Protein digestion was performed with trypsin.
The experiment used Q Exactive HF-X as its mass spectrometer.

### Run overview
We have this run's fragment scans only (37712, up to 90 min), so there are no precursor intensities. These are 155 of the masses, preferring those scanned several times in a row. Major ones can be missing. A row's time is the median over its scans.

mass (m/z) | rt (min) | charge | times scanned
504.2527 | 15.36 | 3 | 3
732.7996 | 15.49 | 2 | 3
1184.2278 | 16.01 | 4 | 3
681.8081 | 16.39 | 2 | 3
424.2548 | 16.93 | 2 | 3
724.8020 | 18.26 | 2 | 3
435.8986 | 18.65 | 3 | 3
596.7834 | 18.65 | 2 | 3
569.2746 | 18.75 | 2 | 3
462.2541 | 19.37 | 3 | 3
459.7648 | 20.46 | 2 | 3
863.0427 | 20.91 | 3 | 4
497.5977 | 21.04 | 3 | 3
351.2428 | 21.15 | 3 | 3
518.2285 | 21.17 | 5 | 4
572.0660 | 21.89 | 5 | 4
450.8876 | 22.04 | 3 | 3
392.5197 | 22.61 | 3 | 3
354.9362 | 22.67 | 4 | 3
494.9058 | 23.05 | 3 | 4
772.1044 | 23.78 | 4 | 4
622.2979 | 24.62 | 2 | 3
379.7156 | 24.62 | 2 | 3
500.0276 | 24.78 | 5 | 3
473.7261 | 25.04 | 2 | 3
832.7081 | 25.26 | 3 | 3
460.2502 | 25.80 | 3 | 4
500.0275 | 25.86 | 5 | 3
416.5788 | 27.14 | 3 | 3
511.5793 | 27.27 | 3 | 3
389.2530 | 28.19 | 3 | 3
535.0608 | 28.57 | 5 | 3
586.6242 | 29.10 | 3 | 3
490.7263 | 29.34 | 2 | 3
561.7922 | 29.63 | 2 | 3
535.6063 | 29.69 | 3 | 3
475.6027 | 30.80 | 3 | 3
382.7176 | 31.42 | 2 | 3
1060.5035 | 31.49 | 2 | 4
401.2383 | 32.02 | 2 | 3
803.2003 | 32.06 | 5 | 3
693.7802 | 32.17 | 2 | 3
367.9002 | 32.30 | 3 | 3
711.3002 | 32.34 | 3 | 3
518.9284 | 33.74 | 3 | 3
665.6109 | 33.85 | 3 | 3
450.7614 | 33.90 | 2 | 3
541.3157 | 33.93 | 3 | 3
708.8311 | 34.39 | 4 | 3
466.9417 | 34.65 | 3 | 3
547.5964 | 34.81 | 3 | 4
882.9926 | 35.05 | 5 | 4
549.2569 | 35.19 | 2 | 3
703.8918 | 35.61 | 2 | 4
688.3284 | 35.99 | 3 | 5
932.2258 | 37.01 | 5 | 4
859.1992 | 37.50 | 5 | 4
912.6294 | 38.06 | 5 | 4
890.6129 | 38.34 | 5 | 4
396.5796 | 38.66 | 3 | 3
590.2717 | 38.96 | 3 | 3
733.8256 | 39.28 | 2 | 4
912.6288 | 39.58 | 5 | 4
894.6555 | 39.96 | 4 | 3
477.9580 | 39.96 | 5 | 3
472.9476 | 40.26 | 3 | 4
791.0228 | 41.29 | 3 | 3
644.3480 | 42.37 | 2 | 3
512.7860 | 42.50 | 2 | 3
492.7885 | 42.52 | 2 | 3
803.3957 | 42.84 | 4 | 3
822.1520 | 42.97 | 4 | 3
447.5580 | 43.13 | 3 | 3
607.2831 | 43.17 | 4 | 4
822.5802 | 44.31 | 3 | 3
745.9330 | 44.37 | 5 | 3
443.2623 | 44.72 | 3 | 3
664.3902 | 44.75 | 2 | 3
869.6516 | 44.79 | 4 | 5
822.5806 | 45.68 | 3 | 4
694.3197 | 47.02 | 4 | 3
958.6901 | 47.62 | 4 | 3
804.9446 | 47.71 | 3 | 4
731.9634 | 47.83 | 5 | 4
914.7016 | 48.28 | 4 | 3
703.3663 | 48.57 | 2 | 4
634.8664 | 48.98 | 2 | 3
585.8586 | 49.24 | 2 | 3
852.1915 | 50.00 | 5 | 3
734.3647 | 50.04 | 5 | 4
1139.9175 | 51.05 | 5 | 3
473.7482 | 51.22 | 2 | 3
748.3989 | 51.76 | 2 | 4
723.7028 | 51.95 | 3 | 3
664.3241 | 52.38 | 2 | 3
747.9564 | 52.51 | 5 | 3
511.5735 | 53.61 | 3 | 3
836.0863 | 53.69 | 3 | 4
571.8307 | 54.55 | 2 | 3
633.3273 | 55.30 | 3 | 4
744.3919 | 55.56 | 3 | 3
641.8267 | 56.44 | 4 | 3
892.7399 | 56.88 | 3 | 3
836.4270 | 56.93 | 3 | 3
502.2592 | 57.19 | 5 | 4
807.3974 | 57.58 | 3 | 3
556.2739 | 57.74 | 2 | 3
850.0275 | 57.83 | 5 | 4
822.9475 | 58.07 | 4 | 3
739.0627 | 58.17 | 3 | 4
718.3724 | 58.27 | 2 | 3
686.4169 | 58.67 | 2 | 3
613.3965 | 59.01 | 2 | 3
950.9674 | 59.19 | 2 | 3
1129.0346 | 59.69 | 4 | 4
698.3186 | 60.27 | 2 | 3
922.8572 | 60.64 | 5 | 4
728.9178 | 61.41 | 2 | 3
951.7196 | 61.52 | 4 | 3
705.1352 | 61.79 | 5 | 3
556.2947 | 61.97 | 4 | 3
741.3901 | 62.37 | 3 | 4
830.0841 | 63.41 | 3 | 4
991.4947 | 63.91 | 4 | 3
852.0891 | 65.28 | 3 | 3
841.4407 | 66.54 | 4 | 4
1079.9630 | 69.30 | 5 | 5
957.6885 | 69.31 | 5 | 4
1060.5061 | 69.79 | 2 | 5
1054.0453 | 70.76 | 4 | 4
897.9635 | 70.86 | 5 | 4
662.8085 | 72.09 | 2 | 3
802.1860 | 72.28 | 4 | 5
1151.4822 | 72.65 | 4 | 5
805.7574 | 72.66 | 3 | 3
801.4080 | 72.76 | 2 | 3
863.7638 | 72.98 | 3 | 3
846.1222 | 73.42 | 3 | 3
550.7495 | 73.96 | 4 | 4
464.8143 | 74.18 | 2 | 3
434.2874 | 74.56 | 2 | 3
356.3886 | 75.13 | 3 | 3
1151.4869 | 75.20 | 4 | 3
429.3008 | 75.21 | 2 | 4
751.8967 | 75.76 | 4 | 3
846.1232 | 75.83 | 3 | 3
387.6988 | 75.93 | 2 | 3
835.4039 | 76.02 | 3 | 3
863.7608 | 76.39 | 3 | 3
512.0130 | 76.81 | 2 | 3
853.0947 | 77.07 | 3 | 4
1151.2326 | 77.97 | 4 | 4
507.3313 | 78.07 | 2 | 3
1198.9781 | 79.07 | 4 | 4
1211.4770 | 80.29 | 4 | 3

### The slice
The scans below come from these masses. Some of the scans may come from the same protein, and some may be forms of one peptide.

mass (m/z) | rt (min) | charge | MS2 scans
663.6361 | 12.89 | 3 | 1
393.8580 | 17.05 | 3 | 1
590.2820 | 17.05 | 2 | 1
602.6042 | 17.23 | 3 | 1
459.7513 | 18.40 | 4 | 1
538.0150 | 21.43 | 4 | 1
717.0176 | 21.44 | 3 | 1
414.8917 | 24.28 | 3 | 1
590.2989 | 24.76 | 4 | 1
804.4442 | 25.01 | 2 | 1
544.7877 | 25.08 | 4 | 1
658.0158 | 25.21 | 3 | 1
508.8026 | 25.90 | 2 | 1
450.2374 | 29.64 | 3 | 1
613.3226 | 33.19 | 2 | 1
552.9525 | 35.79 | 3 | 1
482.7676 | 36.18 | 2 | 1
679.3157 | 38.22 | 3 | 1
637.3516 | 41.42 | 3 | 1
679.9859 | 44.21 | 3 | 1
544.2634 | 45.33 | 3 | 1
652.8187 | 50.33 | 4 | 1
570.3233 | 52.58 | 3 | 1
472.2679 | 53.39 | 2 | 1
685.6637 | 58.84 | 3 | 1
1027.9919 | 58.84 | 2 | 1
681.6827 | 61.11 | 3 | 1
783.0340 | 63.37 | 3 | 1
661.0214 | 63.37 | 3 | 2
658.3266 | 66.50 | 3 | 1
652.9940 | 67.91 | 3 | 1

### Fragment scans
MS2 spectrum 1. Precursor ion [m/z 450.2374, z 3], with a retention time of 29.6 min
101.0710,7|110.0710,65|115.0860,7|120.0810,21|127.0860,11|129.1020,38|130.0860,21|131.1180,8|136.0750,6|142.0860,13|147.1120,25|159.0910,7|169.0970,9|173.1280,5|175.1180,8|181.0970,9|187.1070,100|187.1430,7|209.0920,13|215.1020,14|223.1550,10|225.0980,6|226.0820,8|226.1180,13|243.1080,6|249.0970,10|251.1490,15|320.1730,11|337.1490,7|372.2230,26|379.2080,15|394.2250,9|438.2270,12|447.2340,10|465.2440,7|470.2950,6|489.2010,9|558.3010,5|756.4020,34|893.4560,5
Proposed peptide: DVLQHPTWPQK
Reliability: 99%
Explained peaks:
y1	147.1120
y3	372.2230
y4	558.3010
y6	756.4020
y7	893.4560
y7++	447.2340
b2	215.1020
y1-H2O	129.1020
y1-NH3	130.0860
a2	187.1070
int(PQ)	226.1180
int(LQH)	379.2080
immonium Q	101.0710
immonium H	110.0710
immonium W	159.0910

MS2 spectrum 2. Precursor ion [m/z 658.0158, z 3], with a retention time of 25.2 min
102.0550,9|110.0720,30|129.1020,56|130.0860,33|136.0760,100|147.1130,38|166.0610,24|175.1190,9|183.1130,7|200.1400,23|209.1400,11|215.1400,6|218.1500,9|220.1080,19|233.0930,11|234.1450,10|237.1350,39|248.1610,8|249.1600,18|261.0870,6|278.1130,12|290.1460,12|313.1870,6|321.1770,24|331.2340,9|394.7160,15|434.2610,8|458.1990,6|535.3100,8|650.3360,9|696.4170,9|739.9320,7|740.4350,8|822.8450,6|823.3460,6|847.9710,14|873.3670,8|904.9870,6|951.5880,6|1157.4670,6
Proposed peptide: YNSESPSKQYSLVKITK
Reliability: 90%
Explained peaks:
y1	147.1130
y2	248.1610
y8	951.5880
y12++	696.4170
y13++	739.9320
y15++	847.9710
y16++	904.9870
b2	278.1130
y1-H2O	129.1020
y1-NH3	130.0860
b2-NH3	261.0870
int(PSK)	313.1870
immonium E	102.0550
immonium Y	136.0760
y13++ iso1	740.4350

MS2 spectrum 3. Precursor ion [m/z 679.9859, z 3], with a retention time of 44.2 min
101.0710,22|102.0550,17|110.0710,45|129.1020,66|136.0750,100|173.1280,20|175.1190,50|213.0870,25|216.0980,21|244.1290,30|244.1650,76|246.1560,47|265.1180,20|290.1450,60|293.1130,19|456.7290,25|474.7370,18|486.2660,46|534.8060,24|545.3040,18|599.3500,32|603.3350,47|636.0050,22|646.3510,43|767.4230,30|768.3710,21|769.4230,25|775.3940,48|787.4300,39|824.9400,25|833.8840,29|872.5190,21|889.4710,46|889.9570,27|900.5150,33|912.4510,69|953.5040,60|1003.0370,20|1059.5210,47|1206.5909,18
Proposed peptide: SGVQMNTNFFHETGLEAR
Reliability: 99%
Explained peaks:
y1	175.1190
y2	246.1560
y5	545.3040
y6	646.3510
y7	775.3940
y8	912.4510
y8++	456.7290
y9	1059.5210
y10	1206.5909
y13++	768.3710
y14++	833.8840
b3	244.1290
immonium Q	101.0710
immonium E	102.0550
immonium H	110.0710
Another precursor seems to contribute: RTEVLTSLYEEAVKEDNTIHWTRPQKPR, charge 5, m/z 680.16; its peaks: b4 486.2660, b5 599.3500, b7 787.4300, b8 900.5150

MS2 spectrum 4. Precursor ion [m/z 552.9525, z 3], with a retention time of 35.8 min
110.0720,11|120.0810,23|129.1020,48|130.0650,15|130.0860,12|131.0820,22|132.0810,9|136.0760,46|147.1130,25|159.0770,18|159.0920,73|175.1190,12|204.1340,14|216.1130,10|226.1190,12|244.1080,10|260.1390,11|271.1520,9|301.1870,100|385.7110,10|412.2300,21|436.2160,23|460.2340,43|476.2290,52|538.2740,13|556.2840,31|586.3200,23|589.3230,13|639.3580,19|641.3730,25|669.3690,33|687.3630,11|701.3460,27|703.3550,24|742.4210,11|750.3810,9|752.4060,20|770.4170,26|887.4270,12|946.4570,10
Proposed peptide: NRPTSITWDGLDPGK
Reliability: 99%
Explained peaks:
y1	147.1130
y2	204.1340
y3	301.1870
y6	586.3200
y7	701.3460
y8	887.4270
b2	271.1520
b5	556.2840
b6	669.3690
b7	770.4170
b7++	385.7110
y1-H2O	129.1020
y1-NH3	130.0860
b5-H2O	538.2740
b7-H2O	752.4060
a6	641.3730
a7	742.4210
immonium W	159.0920

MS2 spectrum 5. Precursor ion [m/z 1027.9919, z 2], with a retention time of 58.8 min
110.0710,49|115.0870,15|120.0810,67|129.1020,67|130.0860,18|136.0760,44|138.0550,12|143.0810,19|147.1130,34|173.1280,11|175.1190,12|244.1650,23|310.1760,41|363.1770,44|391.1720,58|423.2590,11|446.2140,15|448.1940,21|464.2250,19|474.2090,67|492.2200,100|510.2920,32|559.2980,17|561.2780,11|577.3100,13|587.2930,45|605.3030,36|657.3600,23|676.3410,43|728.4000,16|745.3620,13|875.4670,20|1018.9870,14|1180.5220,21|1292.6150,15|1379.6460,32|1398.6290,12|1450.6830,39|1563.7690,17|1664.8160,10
Proposed peptide: VD[-18.0106]GHTLASSNTDFAFSLYK
Reliability: 85%
Explained peaks:
y1	147.1130
y2	310.1760
y3	423.2590
y4	510.2920
y5	657.3600
y6	728.4000
y7	875.4670
y11	1292.6150
y12	1379.6460
y13	1450.6830
y14	1563.7690
y15	1664.8160
b4	391.1720
b5	492.2200
b6	605.3030
b7	676.3410
b12	1180.5220
b14	1398.6290
y1-H2O	129.1020
y1-NH3	130.0860
b5-H2O	474.2090
b6-H2O	587.2930
b8-H2O	745.3620
a4	363.1770
a5	464.2250
a6	577.3100
p-H2O++	1018.9870
immonium H	110.0710
immonium F	120.0810
immonium Y	136.0760

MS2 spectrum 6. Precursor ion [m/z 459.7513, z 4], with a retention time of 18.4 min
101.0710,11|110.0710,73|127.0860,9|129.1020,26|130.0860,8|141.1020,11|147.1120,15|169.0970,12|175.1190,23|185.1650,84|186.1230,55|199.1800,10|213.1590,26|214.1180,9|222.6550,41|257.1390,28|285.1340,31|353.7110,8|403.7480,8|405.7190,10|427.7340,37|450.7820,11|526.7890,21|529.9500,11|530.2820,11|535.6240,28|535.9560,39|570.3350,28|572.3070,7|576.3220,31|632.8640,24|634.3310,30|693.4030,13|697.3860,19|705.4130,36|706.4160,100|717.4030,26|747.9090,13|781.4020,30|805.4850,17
Proposed peptide: NVQTEIVNKHNDLRR
Reliability: 99%
Explained peaks:
y1	175.1190
y3++	222.6550
y6++	405.7190
y8++	526.7890
y9++	576.3220
y10++	632.8640
y11++	697.3860
y12++	747.9090
b2	214.1180
a2	186.1230
immonium Q	101.0710
immonium H	110.0710

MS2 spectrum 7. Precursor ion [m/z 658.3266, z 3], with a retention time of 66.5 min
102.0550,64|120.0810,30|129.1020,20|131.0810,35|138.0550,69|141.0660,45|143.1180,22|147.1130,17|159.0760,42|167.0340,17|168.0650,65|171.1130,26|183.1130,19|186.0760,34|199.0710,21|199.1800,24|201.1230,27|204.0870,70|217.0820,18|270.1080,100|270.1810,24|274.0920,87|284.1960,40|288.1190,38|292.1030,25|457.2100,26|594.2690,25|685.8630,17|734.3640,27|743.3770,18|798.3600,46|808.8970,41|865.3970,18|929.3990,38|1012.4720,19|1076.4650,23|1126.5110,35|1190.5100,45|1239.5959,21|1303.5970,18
Proposed peptide: ASEVGLLLNFMGFHM[+15.9949]YK
Reliability: 99%
Explained peaks:
y1	147.1130
y3	457.2100
y4	594.2690
y6	798.3600
y7	929.3990
y8	1076.4650
y9	1190.5100
y10	1303.5970
b2	159.0760
b3	288.1190
y1-H2O	129.1020
y6-CH4SO	734.3640
y7-CH4SO	865.3970
y8-CH4SO	1012.4720
y9-CH4SO	1126.5110
y10-CH4SO	1239.5959
b2-H2O	141.0660
b3-H2O	270.1080
a2	131.0810
int(VGL)	270.1810
int(GLL)	284.1960
immonium E	102.0550
immonium F	120.0810

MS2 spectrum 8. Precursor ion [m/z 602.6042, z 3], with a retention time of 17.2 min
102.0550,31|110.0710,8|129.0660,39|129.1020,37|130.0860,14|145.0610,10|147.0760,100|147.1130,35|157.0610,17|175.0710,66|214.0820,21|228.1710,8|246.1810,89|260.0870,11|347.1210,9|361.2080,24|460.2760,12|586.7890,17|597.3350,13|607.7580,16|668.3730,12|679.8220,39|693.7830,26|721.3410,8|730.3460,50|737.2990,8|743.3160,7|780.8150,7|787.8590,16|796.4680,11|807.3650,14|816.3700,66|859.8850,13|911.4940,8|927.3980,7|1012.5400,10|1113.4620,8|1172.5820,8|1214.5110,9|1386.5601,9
Proposed peptide: SSGDTGEC[+57.0215]TDKAHVDVK
Reliability: 99%
Explained peaks:
y1	147.1130
y2	246.1810
y3	361.2080
y4	460.2760
y5	597.3350
y6	668.3730
y7	796.4680
y8	911.4940
y9	1012.5400
y10	1172.5820
y10++	586.7890
y12++	679.8220
y13++	730.3460
y14++	787.8590
y15++	816.3700
y16++	859.8850
b2	175.0710
b4	347.1210
b15++	780.8150
y1-H2O	129.1020
y1-NH3	130.0860
y2-H2O	228.1710
y13-H2O++	721.3410
y15-H2O++	807.3650
b2-H2O	157.0610
b3-H2O	214.0820
a2	147.0760
int(SG)	145.0610
int(SGD)	260.0870
immonium E	102.0550
immonium H	110.0710

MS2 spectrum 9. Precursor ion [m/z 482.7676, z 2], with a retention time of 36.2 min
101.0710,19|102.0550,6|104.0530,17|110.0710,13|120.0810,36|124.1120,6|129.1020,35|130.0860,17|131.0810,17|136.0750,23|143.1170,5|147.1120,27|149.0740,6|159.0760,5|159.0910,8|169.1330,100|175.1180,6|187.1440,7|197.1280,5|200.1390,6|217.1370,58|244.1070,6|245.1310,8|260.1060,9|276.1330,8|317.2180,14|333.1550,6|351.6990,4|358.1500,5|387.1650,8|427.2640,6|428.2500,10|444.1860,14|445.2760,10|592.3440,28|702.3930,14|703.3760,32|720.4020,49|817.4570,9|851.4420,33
Proposed peptide: LMQFQGLK
Reliability: 99%
Explained peaks:
y1	147.1120
y3	317.2180
y4	445.2760
y5	592.3440
y6	720.4020
y7	851.4420
b2	245.1310
y1-H2O	129.1020
y1-NH3	130.0860
y4-H2O	427.2640
y4-NH3	428.2500
y6-NH3	703.3760
a2	217.1370
int(MQ)	260.1060
int(QF)	276.1330
int(FQG)	333.1550
immonium Q	101.0710
immonium M	104.0530
immonium F	120.0810

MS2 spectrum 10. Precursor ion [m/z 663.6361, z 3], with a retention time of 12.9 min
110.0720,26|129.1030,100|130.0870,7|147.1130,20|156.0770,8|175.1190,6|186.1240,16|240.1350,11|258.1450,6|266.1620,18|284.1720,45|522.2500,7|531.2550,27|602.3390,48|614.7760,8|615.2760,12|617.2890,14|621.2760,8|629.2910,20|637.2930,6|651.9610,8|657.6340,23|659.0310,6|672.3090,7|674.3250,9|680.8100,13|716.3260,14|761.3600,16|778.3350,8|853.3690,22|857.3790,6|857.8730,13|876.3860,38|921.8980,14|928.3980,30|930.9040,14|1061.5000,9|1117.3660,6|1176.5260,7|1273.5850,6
Proposed peptide: KEQQDSPDGKDSFQDHK
Reliability: 99%
Explained peaks:
y1	147.1130
y2	284.1720
y5	674.3250
y6	761.3600
y7	876.3860
y9	1061.5000
y9++	531.2550
y10	1176.5260
y11	1273.5850
y11++	637.2930
y12++	680.8100
y16++	930.9040
b2	258.1450
b5	629.2910
b6	716.3260
b8	928.3980
b11++	614.7760
b15++	853.3690
b16++	921.8980
y1-H2O	129.1030
y1-NH3	130.0870
y2-H2O	266.1620
y9-H2O++	522.2500
y15-H2O++	857.3790
y15-NH3++	857.8730
b2-H2O	240.1350
p-H2O+++	657.6340
int(GK)	186.1240
immonium H	110.0720

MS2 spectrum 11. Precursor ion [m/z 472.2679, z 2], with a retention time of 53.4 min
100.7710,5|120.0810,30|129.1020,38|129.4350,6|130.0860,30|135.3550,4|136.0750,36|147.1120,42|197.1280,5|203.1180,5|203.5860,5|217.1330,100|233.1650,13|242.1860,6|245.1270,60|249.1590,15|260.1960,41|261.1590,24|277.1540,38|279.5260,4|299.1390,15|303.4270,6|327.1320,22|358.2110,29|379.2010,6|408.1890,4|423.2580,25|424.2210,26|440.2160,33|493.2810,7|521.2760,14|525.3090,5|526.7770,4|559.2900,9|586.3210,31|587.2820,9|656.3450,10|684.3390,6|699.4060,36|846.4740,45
Proposed peptide: PFIYYLK
Reliability: 99%
Explained peaks:
y1	147.1120
y2	260.1960
y3	423.2580
y4	586.3210
y5	699.4060
y6	846.4740
b2	245.1270
b3	358.2110
b4	521.2760
b5	684.3390
y1-H2O	129.1020
y1-NH3	130.0860
y2-H2O	242.1860
a2	217.1330
a4	493.2810
a5	656.3450
int(FI-CO)	233.1650
int(IY-CO)	249.1590
int(FI)	261.1590
int(IY)	277.1540
int(YY-CO)	299.1390
int(YY)	327.1320
int(FIY)	424.2210
int(IYY)	440.2160
int(FIYY)	587.2820
immonium F	120.0810
immonium Y	136.0750

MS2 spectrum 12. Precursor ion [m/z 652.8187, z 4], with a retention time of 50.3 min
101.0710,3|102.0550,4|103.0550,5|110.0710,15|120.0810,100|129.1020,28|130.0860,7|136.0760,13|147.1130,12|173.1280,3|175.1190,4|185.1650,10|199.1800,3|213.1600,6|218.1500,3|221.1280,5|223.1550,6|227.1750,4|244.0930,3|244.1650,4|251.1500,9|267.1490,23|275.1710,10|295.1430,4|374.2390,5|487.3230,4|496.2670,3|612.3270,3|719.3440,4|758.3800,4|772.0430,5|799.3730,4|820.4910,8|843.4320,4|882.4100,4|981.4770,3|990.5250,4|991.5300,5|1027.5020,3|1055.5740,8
Proposed peptide: FFTFDHQAVYEC[+57.0215]DKGYILVGAK
Reliability: 90%
Explained peaks:
y1	147.1130
y2	218.1500
y3	275.1710
y4	374.2390
y5	487.3230
y5++	244.1650
y8	820.4910
y11++	612.3270
y13++	758.3800
y15++	843.4320
y20+++	772.0430
b2	295.1430
y1-H2O	129.1020
y1-NH3	130.0860
a2	267.1490
int(LV-CO)	185.1650
int(IL-CO)	199.1800
int(LV)	213.1600
int(IL)	227.1750
immonium Q	101.0710
immonium E	102.0550
immonium H	110.0710
immonium F	120.0810
immonium Y	136.0760

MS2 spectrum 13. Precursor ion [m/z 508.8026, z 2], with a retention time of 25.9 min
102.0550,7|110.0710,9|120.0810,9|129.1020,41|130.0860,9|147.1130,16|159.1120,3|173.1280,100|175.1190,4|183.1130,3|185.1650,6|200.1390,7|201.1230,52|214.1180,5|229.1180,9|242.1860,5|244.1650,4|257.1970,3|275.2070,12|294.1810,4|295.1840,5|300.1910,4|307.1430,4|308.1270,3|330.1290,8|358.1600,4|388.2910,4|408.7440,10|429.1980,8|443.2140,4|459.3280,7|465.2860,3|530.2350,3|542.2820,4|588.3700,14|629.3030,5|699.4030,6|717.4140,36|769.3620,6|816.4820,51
Proposed peptide: SLVEEALKK
Reliability: 99%
Explained peaks:
y1	147.1130
y2	275.2070
y3	388.2910
y4	459.3280
y5	588.3700
y6	717.4140
y7	816.4820
y7++	408.7440
y8++	465.2860
b2	201.1230
b3	300.1910
y1-H2O	129.1020
y1-NH3	130.0860
y2-H2O	257.1970
y6-H2O	699.4030
b2-H2O	183.1130
a2	173.1280
int(VE)	229.1180
int(LK)	242.1860
int(EEA)	330.1290
int(VEE)	358.1600
int(VEEA)	429.1980
int(EEAL)	443.2140
immonium E	102.0550

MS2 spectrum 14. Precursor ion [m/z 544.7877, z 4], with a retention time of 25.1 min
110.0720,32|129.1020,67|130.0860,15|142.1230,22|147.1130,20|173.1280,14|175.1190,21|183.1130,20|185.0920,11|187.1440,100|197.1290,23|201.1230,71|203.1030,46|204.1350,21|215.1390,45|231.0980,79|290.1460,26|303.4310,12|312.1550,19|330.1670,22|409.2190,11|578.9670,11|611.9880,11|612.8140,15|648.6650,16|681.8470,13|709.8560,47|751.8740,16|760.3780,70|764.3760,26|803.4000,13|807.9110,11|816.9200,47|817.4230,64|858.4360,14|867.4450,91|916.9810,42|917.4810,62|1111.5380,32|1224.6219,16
Proposed peptide: ITEVTLTGHISYDRKEEGK
Reliability: 99%
Explained peaks:
y1	147.1130
y2	204.1350
y9	1111.5380
y10	1224.6219
y10++	612.8140
y12++	709.8560
y13++	760.3780
y14++	816.9200
y15++	867.4450
y16++	916.9810
b2	215.1390
y1-H2O	129.1020
y1-NH3	130.0860
y14-H2O++	807.9110
y15-H2O++	858.4360
b2-H2O	197.1290
a2	187.1440
int(VT-CO)	173.1280
int(VT-H2O)	183.1130
int(VT)	201.1230
int(TE-CO)	203.1030
int(TE)	231.0980
int(TEV-H2O)	312.1550
int(TEV)	330.1670
int(LTGH)	409.2190
immonium H	110.0720
y14++ iso1	817.4230
y16++ iso1	917.4810

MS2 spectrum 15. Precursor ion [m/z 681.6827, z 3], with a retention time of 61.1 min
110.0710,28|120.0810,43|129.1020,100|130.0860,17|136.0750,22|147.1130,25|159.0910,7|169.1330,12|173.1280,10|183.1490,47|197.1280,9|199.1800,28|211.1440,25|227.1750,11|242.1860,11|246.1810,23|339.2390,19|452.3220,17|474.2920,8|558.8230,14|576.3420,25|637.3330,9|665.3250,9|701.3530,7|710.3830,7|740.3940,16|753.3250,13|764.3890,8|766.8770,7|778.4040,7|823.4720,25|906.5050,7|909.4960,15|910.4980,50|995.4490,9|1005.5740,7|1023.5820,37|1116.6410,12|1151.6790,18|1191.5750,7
Proposed peptide: AAPASIPPFPVLEPVTSC[+119.0041]K
Reliability: 35%
Explained peaks:
y1	147.1130
y6	753.3250
y8	995.4490
y10	1191.5750
y13++	766.8770
y1-H2O	129.1020
y1-NH3	130.0860
immonium F	120.0810

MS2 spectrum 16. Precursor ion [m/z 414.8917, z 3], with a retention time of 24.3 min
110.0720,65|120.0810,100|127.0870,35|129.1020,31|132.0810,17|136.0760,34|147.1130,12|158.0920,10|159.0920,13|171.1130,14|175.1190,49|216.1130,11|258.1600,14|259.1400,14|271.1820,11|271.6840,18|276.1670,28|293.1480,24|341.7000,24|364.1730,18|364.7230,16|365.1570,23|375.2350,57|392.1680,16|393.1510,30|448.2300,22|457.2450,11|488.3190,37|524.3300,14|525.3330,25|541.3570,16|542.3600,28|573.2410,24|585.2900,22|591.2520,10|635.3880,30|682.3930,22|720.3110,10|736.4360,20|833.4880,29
Proposed peptide: QSGHPTFLVTR
Reliability: 99%
Explained peaks:
y1	175.1190
y2	276.1670
y3	375.2350
y4	488.3190
y5	635.3880
y6	736.4360
y7	833.4880
y1-NH3	158.0920
y2-NH3	259.1400
b4-H2O	392.1680
b4-NH3	393.1510
b6-NH3	591.2520
immonium H	110.0720
immonium F	120.0810

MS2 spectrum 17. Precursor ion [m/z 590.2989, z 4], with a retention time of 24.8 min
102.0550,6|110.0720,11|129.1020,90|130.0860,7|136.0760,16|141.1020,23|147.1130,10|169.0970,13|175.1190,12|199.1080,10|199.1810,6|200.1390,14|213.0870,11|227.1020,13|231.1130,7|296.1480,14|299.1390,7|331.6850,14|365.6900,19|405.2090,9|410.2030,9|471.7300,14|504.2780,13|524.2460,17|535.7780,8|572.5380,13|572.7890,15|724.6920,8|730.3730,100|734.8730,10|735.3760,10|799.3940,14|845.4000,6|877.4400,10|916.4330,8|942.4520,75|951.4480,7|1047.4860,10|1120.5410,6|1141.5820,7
Proposed peptide: APELGHGVEGGNVAKPDPEVTER
Reliability: 99%
Explained peaks:
y1	175.1190
y3	405.2090
y4	504.2780
y6	730.3730
y6++	365.6900
y7	845.4000
y8	942.4520
y8++	471.7300
y9++	535.7780
y10	1141.5820
y14++	734.8730
y15++	799.3940
y17++	877.4400
y22++++	572.5380
b2	169.0970
a2	141.1020
int(PE-CO)	199.1080
int(AK)	200.1390
int(PD)	213.0870
int(PE)	227.1020
immonium E	102.0550
immonium H	110.0720
y22++++ iso1	572.7890
y14++ iso1	735.3760

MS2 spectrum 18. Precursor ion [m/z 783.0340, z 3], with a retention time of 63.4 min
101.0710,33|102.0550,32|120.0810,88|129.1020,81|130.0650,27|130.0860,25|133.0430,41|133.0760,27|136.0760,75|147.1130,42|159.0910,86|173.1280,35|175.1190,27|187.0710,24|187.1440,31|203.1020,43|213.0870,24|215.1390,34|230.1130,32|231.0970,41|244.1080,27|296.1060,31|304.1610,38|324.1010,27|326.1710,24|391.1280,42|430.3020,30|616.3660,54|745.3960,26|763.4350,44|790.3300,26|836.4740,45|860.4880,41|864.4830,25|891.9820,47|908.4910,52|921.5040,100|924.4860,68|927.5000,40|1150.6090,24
Proposed peptide: TEC[+57.0215]YITGWGETQGTFGEGLLK
Reliability: 99%
Explained peaks:
y1	147.1130
y3++	187.1440
y4	430.3020
y6	616.3660
y7	763.4350
y8	864.4830
y9	921.5040
y11	1150.6090
b2	231.0970
b3	391.1280
y1-H2O	129.1020
y1-NH3	130.0860
b2-H2O	213.0870
a2	203.1020
int(GE)	187.0710
int(IT)	215.1390
int(TQ)	230.1130
int(GW)	244.1080
int(C[+57.0215]Y-CO)	296.1060
int(C[+57.0215]Y)	324.1010
immonium Q	101.0710
immonium E	102.0550
immonium F	120.0810
immonium C(cam)	133.0430
immonium Y	136.0760
immonium W	159.0910

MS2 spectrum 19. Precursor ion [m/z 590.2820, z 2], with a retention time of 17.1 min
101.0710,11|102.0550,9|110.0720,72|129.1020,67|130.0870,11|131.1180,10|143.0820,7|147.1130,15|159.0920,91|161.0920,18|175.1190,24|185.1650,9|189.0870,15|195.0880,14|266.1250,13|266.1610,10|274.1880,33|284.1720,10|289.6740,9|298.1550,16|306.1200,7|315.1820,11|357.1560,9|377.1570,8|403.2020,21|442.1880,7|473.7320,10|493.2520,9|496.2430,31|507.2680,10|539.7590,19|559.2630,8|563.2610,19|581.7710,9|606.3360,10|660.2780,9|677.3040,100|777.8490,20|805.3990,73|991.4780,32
Proposed peptide: TSWKNC[+57.0215]EVR
Reliability: 99%
Explained peaks:
y1	175.1190
y2	274.1880
y4	563.2610
y5	677.3040
y6	805.3990
y6++	403.2020
y7	991.4780
y7++	496.2430
y8++	539.7590
b2	189.0870
y5-NH3	660.2780
b3-H2O	357.1560
a2	161.0920
p-NH3++	581.7710
int(WK)	315.1820
immonium E	102.0550
immonium W	159.0920

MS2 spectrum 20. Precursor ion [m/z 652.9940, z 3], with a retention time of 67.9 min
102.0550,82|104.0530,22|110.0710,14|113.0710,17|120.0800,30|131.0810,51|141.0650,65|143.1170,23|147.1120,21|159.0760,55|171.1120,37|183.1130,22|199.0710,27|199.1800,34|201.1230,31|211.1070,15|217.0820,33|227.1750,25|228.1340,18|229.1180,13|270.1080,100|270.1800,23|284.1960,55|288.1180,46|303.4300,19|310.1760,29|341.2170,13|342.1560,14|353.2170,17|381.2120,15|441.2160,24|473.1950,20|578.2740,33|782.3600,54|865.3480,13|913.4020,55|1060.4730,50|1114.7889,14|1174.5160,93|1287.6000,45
Compared with scan 7, this peptide measures about 16.00 Da lighter. Recurring here: that scan's b2, b3 and y1. Shifted by that mass: that scan's y3 to 441.2160, y4 to 578.2740, y6 to 782.3600, y7 to 913.4020, y8 to 1060.4730.
Proposed peptide: ASEVGLLLNFMGFHMYK
Reliability: 99%
Explained peaks:
y1	147.1120
y2	310.1760
y3	441.2160
y4	578.2740
y6	782.3600
y7	913.4020
y8	1060.4730
y9	1174.5160
y10	1287.6000
b2	159.0760
b3	288.1180
b2-H2O	141.0650
b3-H2O	270.1080
a2	131.0810
int(GL-CO)	143.1170
int(GL)	171.1120
int(SE-H2O)	199.0710
int(LL-CO)	199.1800
int(EV-CO)	201.1230
int(EV-H2O)	211.1070
int(SE)	217.0820
int(LL)	227.1750
int(LN)	228.1340
int(EV)	229.1180
int(VGL)	270.1800
int(GLL)	284.1960
int(LLN)	341.2170
int(GFH)	342.1560
int(MGFH)	473.1950
immonium E	102.0550
immonium M	104.0530
immonium H	110.0710
immonium F	120.0800

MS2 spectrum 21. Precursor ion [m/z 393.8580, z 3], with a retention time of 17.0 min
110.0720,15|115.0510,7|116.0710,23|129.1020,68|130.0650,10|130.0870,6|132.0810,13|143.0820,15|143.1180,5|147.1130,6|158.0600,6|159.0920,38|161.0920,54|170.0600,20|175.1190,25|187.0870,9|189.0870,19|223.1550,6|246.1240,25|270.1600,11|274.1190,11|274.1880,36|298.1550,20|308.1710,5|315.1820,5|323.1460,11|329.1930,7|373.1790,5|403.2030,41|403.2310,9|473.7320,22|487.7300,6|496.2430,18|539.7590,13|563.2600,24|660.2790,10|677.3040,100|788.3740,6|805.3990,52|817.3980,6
Same neutral mass as scan 19, at another charge and at about the same time. Shared peaks include scan 19's y1, y2, y4, y5, y6, y6++, y7++ and y8++.
Proposed peptide: TSWKNC[+57.0215]EVR
Reliability: 99%
Explained peaks:
y1	175.1190
y2	274.1880
y3	403.2310
y4	563.2600
y5	677.3040
y6	805.3990
y6++	403.2030
y7++	496.2430
y8++	539.7590
b2	189.0870
y5-NH3	660.2790
y6-NH3	788.3740
y7-NH3++	487.7300
a2	161.0920
int(SW-CO)	246.1240
int(SW)	274.1190
int(WK)	315.1820
immonium W	159.0920

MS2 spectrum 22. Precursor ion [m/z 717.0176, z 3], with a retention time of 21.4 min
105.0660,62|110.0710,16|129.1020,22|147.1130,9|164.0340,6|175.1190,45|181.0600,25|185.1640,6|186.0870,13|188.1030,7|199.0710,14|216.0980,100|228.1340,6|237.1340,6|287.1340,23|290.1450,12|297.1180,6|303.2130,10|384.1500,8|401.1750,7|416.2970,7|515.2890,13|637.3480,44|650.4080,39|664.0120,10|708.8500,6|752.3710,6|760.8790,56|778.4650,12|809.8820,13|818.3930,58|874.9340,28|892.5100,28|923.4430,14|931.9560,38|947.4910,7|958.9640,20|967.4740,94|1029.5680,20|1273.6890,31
Proposed peptide: SQANLDSC[+57.0215]PFHNQPHLKR
Reliability: 99%
Explained peaks:
y1	175.1190
y2	303.2130
y3	416.2970
y5	650.4080
y6	778.4650
y7	892.5100
y8	1029.5680
y8++	515.2890
y10	1273.6890
y10++	637.3480
y12++	760.8790
y13++	818.3930
y14++	874.9340
y15++	931.9560
y16++	967.4740
b2	216.0980
b3	287.1340
b4	401.1750
y11-NH3++	708.8500
y12-NH3++	752.3710
y13-NH3++	809.8820
y15-NH3++	923.4430
y16-NH3++	958.9640
b2-NH3	199.0710
b4-NH3	384.1500
a2	188.1030
int(AN)	186.0870
int(NL)	228.1340
immonium H	110.0710

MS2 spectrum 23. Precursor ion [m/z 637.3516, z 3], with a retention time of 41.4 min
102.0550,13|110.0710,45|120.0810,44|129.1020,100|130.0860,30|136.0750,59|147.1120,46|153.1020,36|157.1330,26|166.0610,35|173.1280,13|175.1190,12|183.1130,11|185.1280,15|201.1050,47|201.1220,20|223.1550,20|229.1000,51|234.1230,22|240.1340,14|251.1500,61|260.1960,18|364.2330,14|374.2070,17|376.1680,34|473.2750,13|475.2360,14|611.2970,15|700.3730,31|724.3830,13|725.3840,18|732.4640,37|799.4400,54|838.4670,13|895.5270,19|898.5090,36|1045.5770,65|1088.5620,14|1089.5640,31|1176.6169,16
Proposed peptide: IHIGSSYEKYPLYVLK
Reliability: 90%
Explained peaks:
y1	147.1120
y2	260.1960
y6	732.4640
y7	895.5270
b2	251.1500
b3	364.2330
y1-H2O	129.1020
y1-NH3	130.0860
a2	223.1550
int(YPL)	374.2070
int(PLYV)	473.2750
immonium E	102.0550
immonium H	110.0710
immonium Y	136.0750

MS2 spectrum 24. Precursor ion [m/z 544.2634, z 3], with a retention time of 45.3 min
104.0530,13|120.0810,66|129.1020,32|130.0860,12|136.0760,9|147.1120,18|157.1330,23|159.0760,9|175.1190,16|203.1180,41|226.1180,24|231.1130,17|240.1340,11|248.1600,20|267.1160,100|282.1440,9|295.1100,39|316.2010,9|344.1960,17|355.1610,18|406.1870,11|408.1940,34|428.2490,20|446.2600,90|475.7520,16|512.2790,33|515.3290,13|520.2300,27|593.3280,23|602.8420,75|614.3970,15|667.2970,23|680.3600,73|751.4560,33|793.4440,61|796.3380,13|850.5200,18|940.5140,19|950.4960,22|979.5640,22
Proposed peptide: ALDKYLMEFNAC[+57.0215]R
Reliability: 99%
Explained peaks:
y1	175.1190
y3	406.1870
y4	520.2300
y5	667.2970
y6	796.3380
b4	428.2490
b3-H2O	282.1440
a2	157.1330
immonium M	104.0530
immonium F	120.0810
immonium Y	136.0760
Another precursor seems to contribute: M[+15.9949]FLSFPTTK, charge 2, m/z 544.28; its peaks: y1 147.1120, y2 248.1600, b2 295.1100, b3 408.1940, y4 446.2600, y5 593.3280, y6 680.3600, y7 793.4440, y8 940.5140

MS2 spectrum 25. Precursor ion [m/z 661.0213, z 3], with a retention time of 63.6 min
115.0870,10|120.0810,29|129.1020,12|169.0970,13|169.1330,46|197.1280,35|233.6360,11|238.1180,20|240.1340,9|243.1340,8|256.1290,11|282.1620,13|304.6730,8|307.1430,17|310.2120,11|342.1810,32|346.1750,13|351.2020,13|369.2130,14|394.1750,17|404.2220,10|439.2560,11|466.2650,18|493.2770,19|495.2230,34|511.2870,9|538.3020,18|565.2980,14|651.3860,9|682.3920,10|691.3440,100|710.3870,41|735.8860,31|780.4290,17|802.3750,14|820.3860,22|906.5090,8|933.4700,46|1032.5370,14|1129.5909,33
Proposed peptide: AAPASIPPFPVLEPVTSC[+57.0215]K
Reliability: 99%
Explained peaks:
y2	307.1430
y3	394.1750
y4	495.2230
y6	691.3440
y6++	346.1750
y7	820.3860
y8	933.4700
y9	1032.5370
y10	1129.5909
y10++	565.2980
y13++	735.8860
b3	240.1340
b6	511.2870
y1-H2O	129.1020
y7-H2O	802.3750
b6-H2O	493.2770
a2	115.0870
int(AP)	169.0970
int(PV-CO)	169.1330
int(PV)	197.1280
int(PAS-H2O)	238.1180
int(LE)	243.1340
int(PAS)	256.1290
int(PVL)	310.2120
int(PPF)	342.1810
int(PASI)	369.2130
int(PVLE)	439.2560
int(PASIP)	466.2650
int(PPFPV)	538.3020
int(PPFPVL)	651.3860
immonium F	120.0810

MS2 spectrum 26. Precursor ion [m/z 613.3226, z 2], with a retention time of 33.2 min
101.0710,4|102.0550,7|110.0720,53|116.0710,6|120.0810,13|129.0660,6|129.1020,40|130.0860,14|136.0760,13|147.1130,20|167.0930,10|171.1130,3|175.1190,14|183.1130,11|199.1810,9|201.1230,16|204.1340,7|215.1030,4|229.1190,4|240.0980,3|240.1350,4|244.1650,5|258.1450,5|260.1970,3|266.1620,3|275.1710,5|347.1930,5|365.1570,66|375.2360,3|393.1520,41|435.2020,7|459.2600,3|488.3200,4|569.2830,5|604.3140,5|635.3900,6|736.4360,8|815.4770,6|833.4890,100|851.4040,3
Relative to scan 16, the neutral mass is about 17.02 Da lighter. The peaks in common include that scan's y1, y3, y4, y5, y6 and y7.
Proposed peptide: [-17.0265]-QSGHPTFLVTR
Reliability: 99%
Explained peaks:
y1	175.1190
y3	375.2360
y4	488.3200
y5	635.3900
y6	736.4360
y7	833.4890
b4	393.1520
b8	851.4040
y7-H2O	815.4770
a4	365.1570
p-H2O++	604.3140
int(VT-H2O)	183.1130
int(VT)	201.1230
int(PTFL)	459.2600
immonium Q	101.0710
immonium H	110.0720
immonium F	120.0810

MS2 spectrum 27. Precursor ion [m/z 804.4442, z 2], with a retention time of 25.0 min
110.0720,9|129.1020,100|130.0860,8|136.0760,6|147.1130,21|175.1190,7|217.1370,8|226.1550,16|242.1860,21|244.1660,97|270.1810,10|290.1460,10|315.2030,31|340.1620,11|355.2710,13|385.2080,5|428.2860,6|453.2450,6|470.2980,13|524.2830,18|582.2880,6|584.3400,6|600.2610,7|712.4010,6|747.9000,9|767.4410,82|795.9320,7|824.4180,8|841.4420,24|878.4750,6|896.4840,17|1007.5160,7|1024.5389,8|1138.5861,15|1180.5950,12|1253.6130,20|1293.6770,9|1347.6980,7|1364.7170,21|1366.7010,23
Proposed peptide: LKLDNQEPGGQIAPK
Reliability: 99%
Explained peaks:
y1	147.1130
y2	244.1660
y3	315.2030
y4	428.2860
y8	767.4410
y9	896.4840
y10	1024.5389
y11	1138.5861
y12	1253.6130
y13	1366.7010
y14++	747.9000
b2	242.1860
b3	355.2710
b4	470.2980
b5	584.3400
b6	712.4010
b7	841.4420
b11	1180.5950
b12	1293.6770
b13	1364.7170
y1-H2O	129.1020
y1-NH3	130.0860
y2-H2O	226.1550
y9-H2O	878.4750
y10-NH3	1007.5160
b7-NH3	824.4180
b11-NH3++	582.2880
b13-NH3	1347.6980
p-NH3++	795.9320
int(PGGQ)	340.1620
int(PGGQI)	453.2450
int(PGGQIA)	524.2830

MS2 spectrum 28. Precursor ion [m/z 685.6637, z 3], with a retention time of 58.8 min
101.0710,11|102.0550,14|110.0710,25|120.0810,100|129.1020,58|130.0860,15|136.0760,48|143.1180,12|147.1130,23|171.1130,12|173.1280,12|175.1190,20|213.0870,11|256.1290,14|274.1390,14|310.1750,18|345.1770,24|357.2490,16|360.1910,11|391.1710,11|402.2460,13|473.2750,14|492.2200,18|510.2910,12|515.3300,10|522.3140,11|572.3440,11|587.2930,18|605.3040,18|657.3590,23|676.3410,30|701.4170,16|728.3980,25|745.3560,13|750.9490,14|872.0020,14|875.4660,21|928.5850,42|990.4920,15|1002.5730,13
Same neutral mass as scan 5, at another charge and at about the same time. Shared peaks include that scan's b6, b7, y1, y2, y4, y5, y6 and y7.
Proposed peptide: VD[-18.0106]GHTLASSNTDFAFSLYK
Reliability: 70%
Alternatives: VDGHT[-18.0106]LASSNTDFAFSLYK [15%]
Too few site-determining ions to place the modification firmly.
Explained peaks (first sequence):
y1	147.1130
y2	310.1750
y4	510.2910
y5	657.3590
y6	728.3980
y7	875.4660
y8	990.4920
b4	391.1710
b5	492.2200
b6	605.3040
b7	676.3410
y1-H2O	129.1020
y1-NH3	130.0860
b6-H2O	587.2930
b8-H2O	745.3560
immonium H	110.0710
immonium F	120.0810
immonium Y	136.0760

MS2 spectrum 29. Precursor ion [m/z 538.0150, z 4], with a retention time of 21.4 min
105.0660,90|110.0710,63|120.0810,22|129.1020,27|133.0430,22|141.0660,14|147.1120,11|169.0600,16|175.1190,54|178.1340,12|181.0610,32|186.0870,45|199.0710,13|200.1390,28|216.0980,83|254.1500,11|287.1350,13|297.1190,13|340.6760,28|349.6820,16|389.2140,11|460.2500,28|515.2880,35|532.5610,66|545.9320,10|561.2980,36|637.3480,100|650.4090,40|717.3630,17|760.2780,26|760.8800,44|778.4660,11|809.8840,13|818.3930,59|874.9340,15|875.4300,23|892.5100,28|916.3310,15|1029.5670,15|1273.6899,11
Same neutral mass as scan 22, in a different charge state and at about the same time. Shared peaks include that scan's y7, y8, y8++, y10, y10++, y12++, y13++ and y14++.
Proposed peptide: SQANLDSC[+57.0215]PFHNQPHLKR
Reliability: 99%
Explained peaks:
y1	175.1190
y5	650.4090
y6	778.4660
y7	892.5100
y8	1029.5670
y8++	515.2880
y10	1273.6899
y10++	637.3480
y11++	717.3630
y12++	760.8800
y13++	818.3930
y13+++	545.9320
y14++	874.9340
b2	216.0980
b3	287.1350
y3-NH3++	200.1390
y13-NH3++	809.8840
b2-NH3	199.0710
int(AN)	186.0870
immonium H	110.0710
immonium F	120.0810
immonium C(cam)	133.0430
y14++ iso1	875.4300

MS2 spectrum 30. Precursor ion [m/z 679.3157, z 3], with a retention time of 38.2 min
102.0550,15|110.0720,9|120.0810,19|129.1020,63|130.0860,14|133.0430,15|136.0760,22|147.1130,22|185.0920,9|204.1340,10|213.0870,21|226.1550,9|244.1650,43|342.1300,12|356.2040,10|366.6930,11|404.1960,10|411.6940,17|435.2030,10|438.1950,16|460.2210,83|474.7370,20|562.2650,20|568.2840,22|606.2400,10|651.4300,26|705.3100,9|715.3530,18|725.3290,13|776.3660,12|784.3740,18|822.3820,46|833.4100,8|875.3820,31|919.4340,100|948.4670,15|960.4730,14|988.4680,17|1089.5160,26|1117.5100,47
Proposed peptide: AQRPDFC[+57.0215]LEPPYTGPC[+57.0215]K
Reliability: 95%
Explained peaks:
y1	147.1130
y3	404.1960
y5	562.2650
y6	725.3290
y7	822.3820
y7++	411.6940
y8	919.4340
y8++	460.2210
b3	356.2040
b5	568.2840
b6	715.3530
b7	875.3820
b7++	438.1950
b8	988.4680
b9	1117.5100
y1-H2O	129.1020
y1-NH3	130.0860
a8	960.4730
a9	1089.5160
int(PD-CO)	185.0920
int(PD)	213.0870
immonium E	102.0550
immonium F	120.0810
immonium C(cam)	133.0430
immonium Y	136.0760

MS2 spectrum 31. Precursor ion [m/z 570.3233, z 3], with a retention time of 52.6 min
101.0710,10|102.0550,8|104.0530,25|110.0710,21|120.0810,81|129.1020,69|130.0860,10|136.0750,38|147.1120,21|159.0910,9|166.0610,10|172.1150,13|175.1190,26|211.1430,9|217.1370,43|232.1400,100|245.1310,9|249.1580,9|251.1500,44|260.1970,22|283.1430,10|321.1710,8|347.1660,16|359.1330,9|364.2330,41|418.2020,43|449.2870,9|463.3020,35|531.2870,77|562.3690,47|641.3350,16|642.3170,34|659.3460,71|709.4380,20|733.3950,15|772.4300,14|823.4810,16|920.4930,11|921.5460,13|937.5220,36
Proposed peptide: IHLVVFNNLQLADGR
Reliability: 99%
Explained peaks:
y1	175.1190
y2	232.1400
y3	347.1660
y4	418.2020
y5	531.2870
y6	659.3460
y7	772.4300
b2	251.1500
b3	364.2330
b4	463.3020
b5	562.3690
b6	709.4380
b7	823.4810
b8	937.5220
y6-H2O	641.3350
y6-NH3	642.3170
y6-H2O++	321.1710
b8-NH3	920.4930
int(HLVV)	449.2870
immonium Q	101.0710
immonium H	110.0710
immonium F	120.0810

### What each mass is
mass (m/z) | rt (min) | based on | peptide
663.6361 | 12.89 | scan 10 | KEQQDSPDGKDSFQDHK
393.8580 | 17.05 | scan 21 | TSWKNC[+57.0215]EVR
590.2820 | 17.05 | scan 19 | TSWKNC[+57.0215]EVR
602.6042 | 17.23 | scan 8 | SSGDTGEC[+57.0215]TDKAHVDVK
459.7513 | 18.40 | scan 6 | NVQTEIVNKHNDLRR
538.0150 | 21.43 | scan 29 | SQANLDSC[+57.0215]PFHNQPHLKR
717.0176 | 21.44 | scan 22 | SQANLDSC[+57.0215]PFHNQPHLKR
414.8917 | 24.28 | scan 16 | QSGHPTFLVTR
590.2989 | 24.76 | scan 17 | APELGHGVEGGNVAKPDPEVTER
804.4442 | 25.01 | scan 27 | LKLDNQEPGGQIAPK
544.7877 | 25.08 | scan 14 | ITEVTLTGHISYDRKEEGK
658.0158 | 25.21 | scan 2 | YNSESPSKQYSLVKITK
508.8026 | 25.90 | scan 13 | SLVEEALKK
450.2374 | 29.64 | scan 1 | DVLQHPTWPQK
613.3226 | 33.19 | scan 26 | [-17.0265]-QSGHPTFLVTR
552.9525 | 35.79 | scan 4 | NRPTSITWDGLDPGK
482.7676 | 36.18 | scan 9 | LMQFQGLK
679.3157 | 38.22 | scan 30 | AQRPDFC[+57.0215]LEPPYTGPC[+57.0215]K
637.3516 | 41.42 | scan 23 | IHIGSSYEKYPLYVLK
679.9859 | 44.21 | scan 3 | SGVQMNTNFFHETGLEAR
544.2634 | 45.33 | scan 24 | ALDKYLMEFNAC[+57.0215]R
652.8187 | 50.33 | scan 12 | FFTFDHQAVYEC[+57.0215]DKGYILVGAK
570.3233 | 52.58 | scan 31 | IHLVVFNNLQLADGR
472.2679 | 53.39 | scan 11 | PFIYYLK
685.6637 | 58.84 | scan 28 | VD[-18.0106]GHTLASSNTDFAFSLYK (site uncertain)
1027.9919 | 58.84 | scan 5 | VD[-18.0106]GHTLASSNTDFAFSLYK
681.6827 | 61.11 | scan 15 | AAPASIPPFPVLEPVTSC[+119.0041]K (only a guess)
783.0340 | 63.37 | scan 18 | TEC[+57.0215]YITGWGETQGTFGEGLLK
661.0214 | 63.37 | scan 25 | AAPASIPPFPVLEPVTSC[+57.0215]K
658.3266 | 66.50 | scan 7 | ASEVGLLLNFMGFHM[+15.9949]YK
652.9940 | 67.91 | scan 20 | ASEVGLLLNFMGFHMYK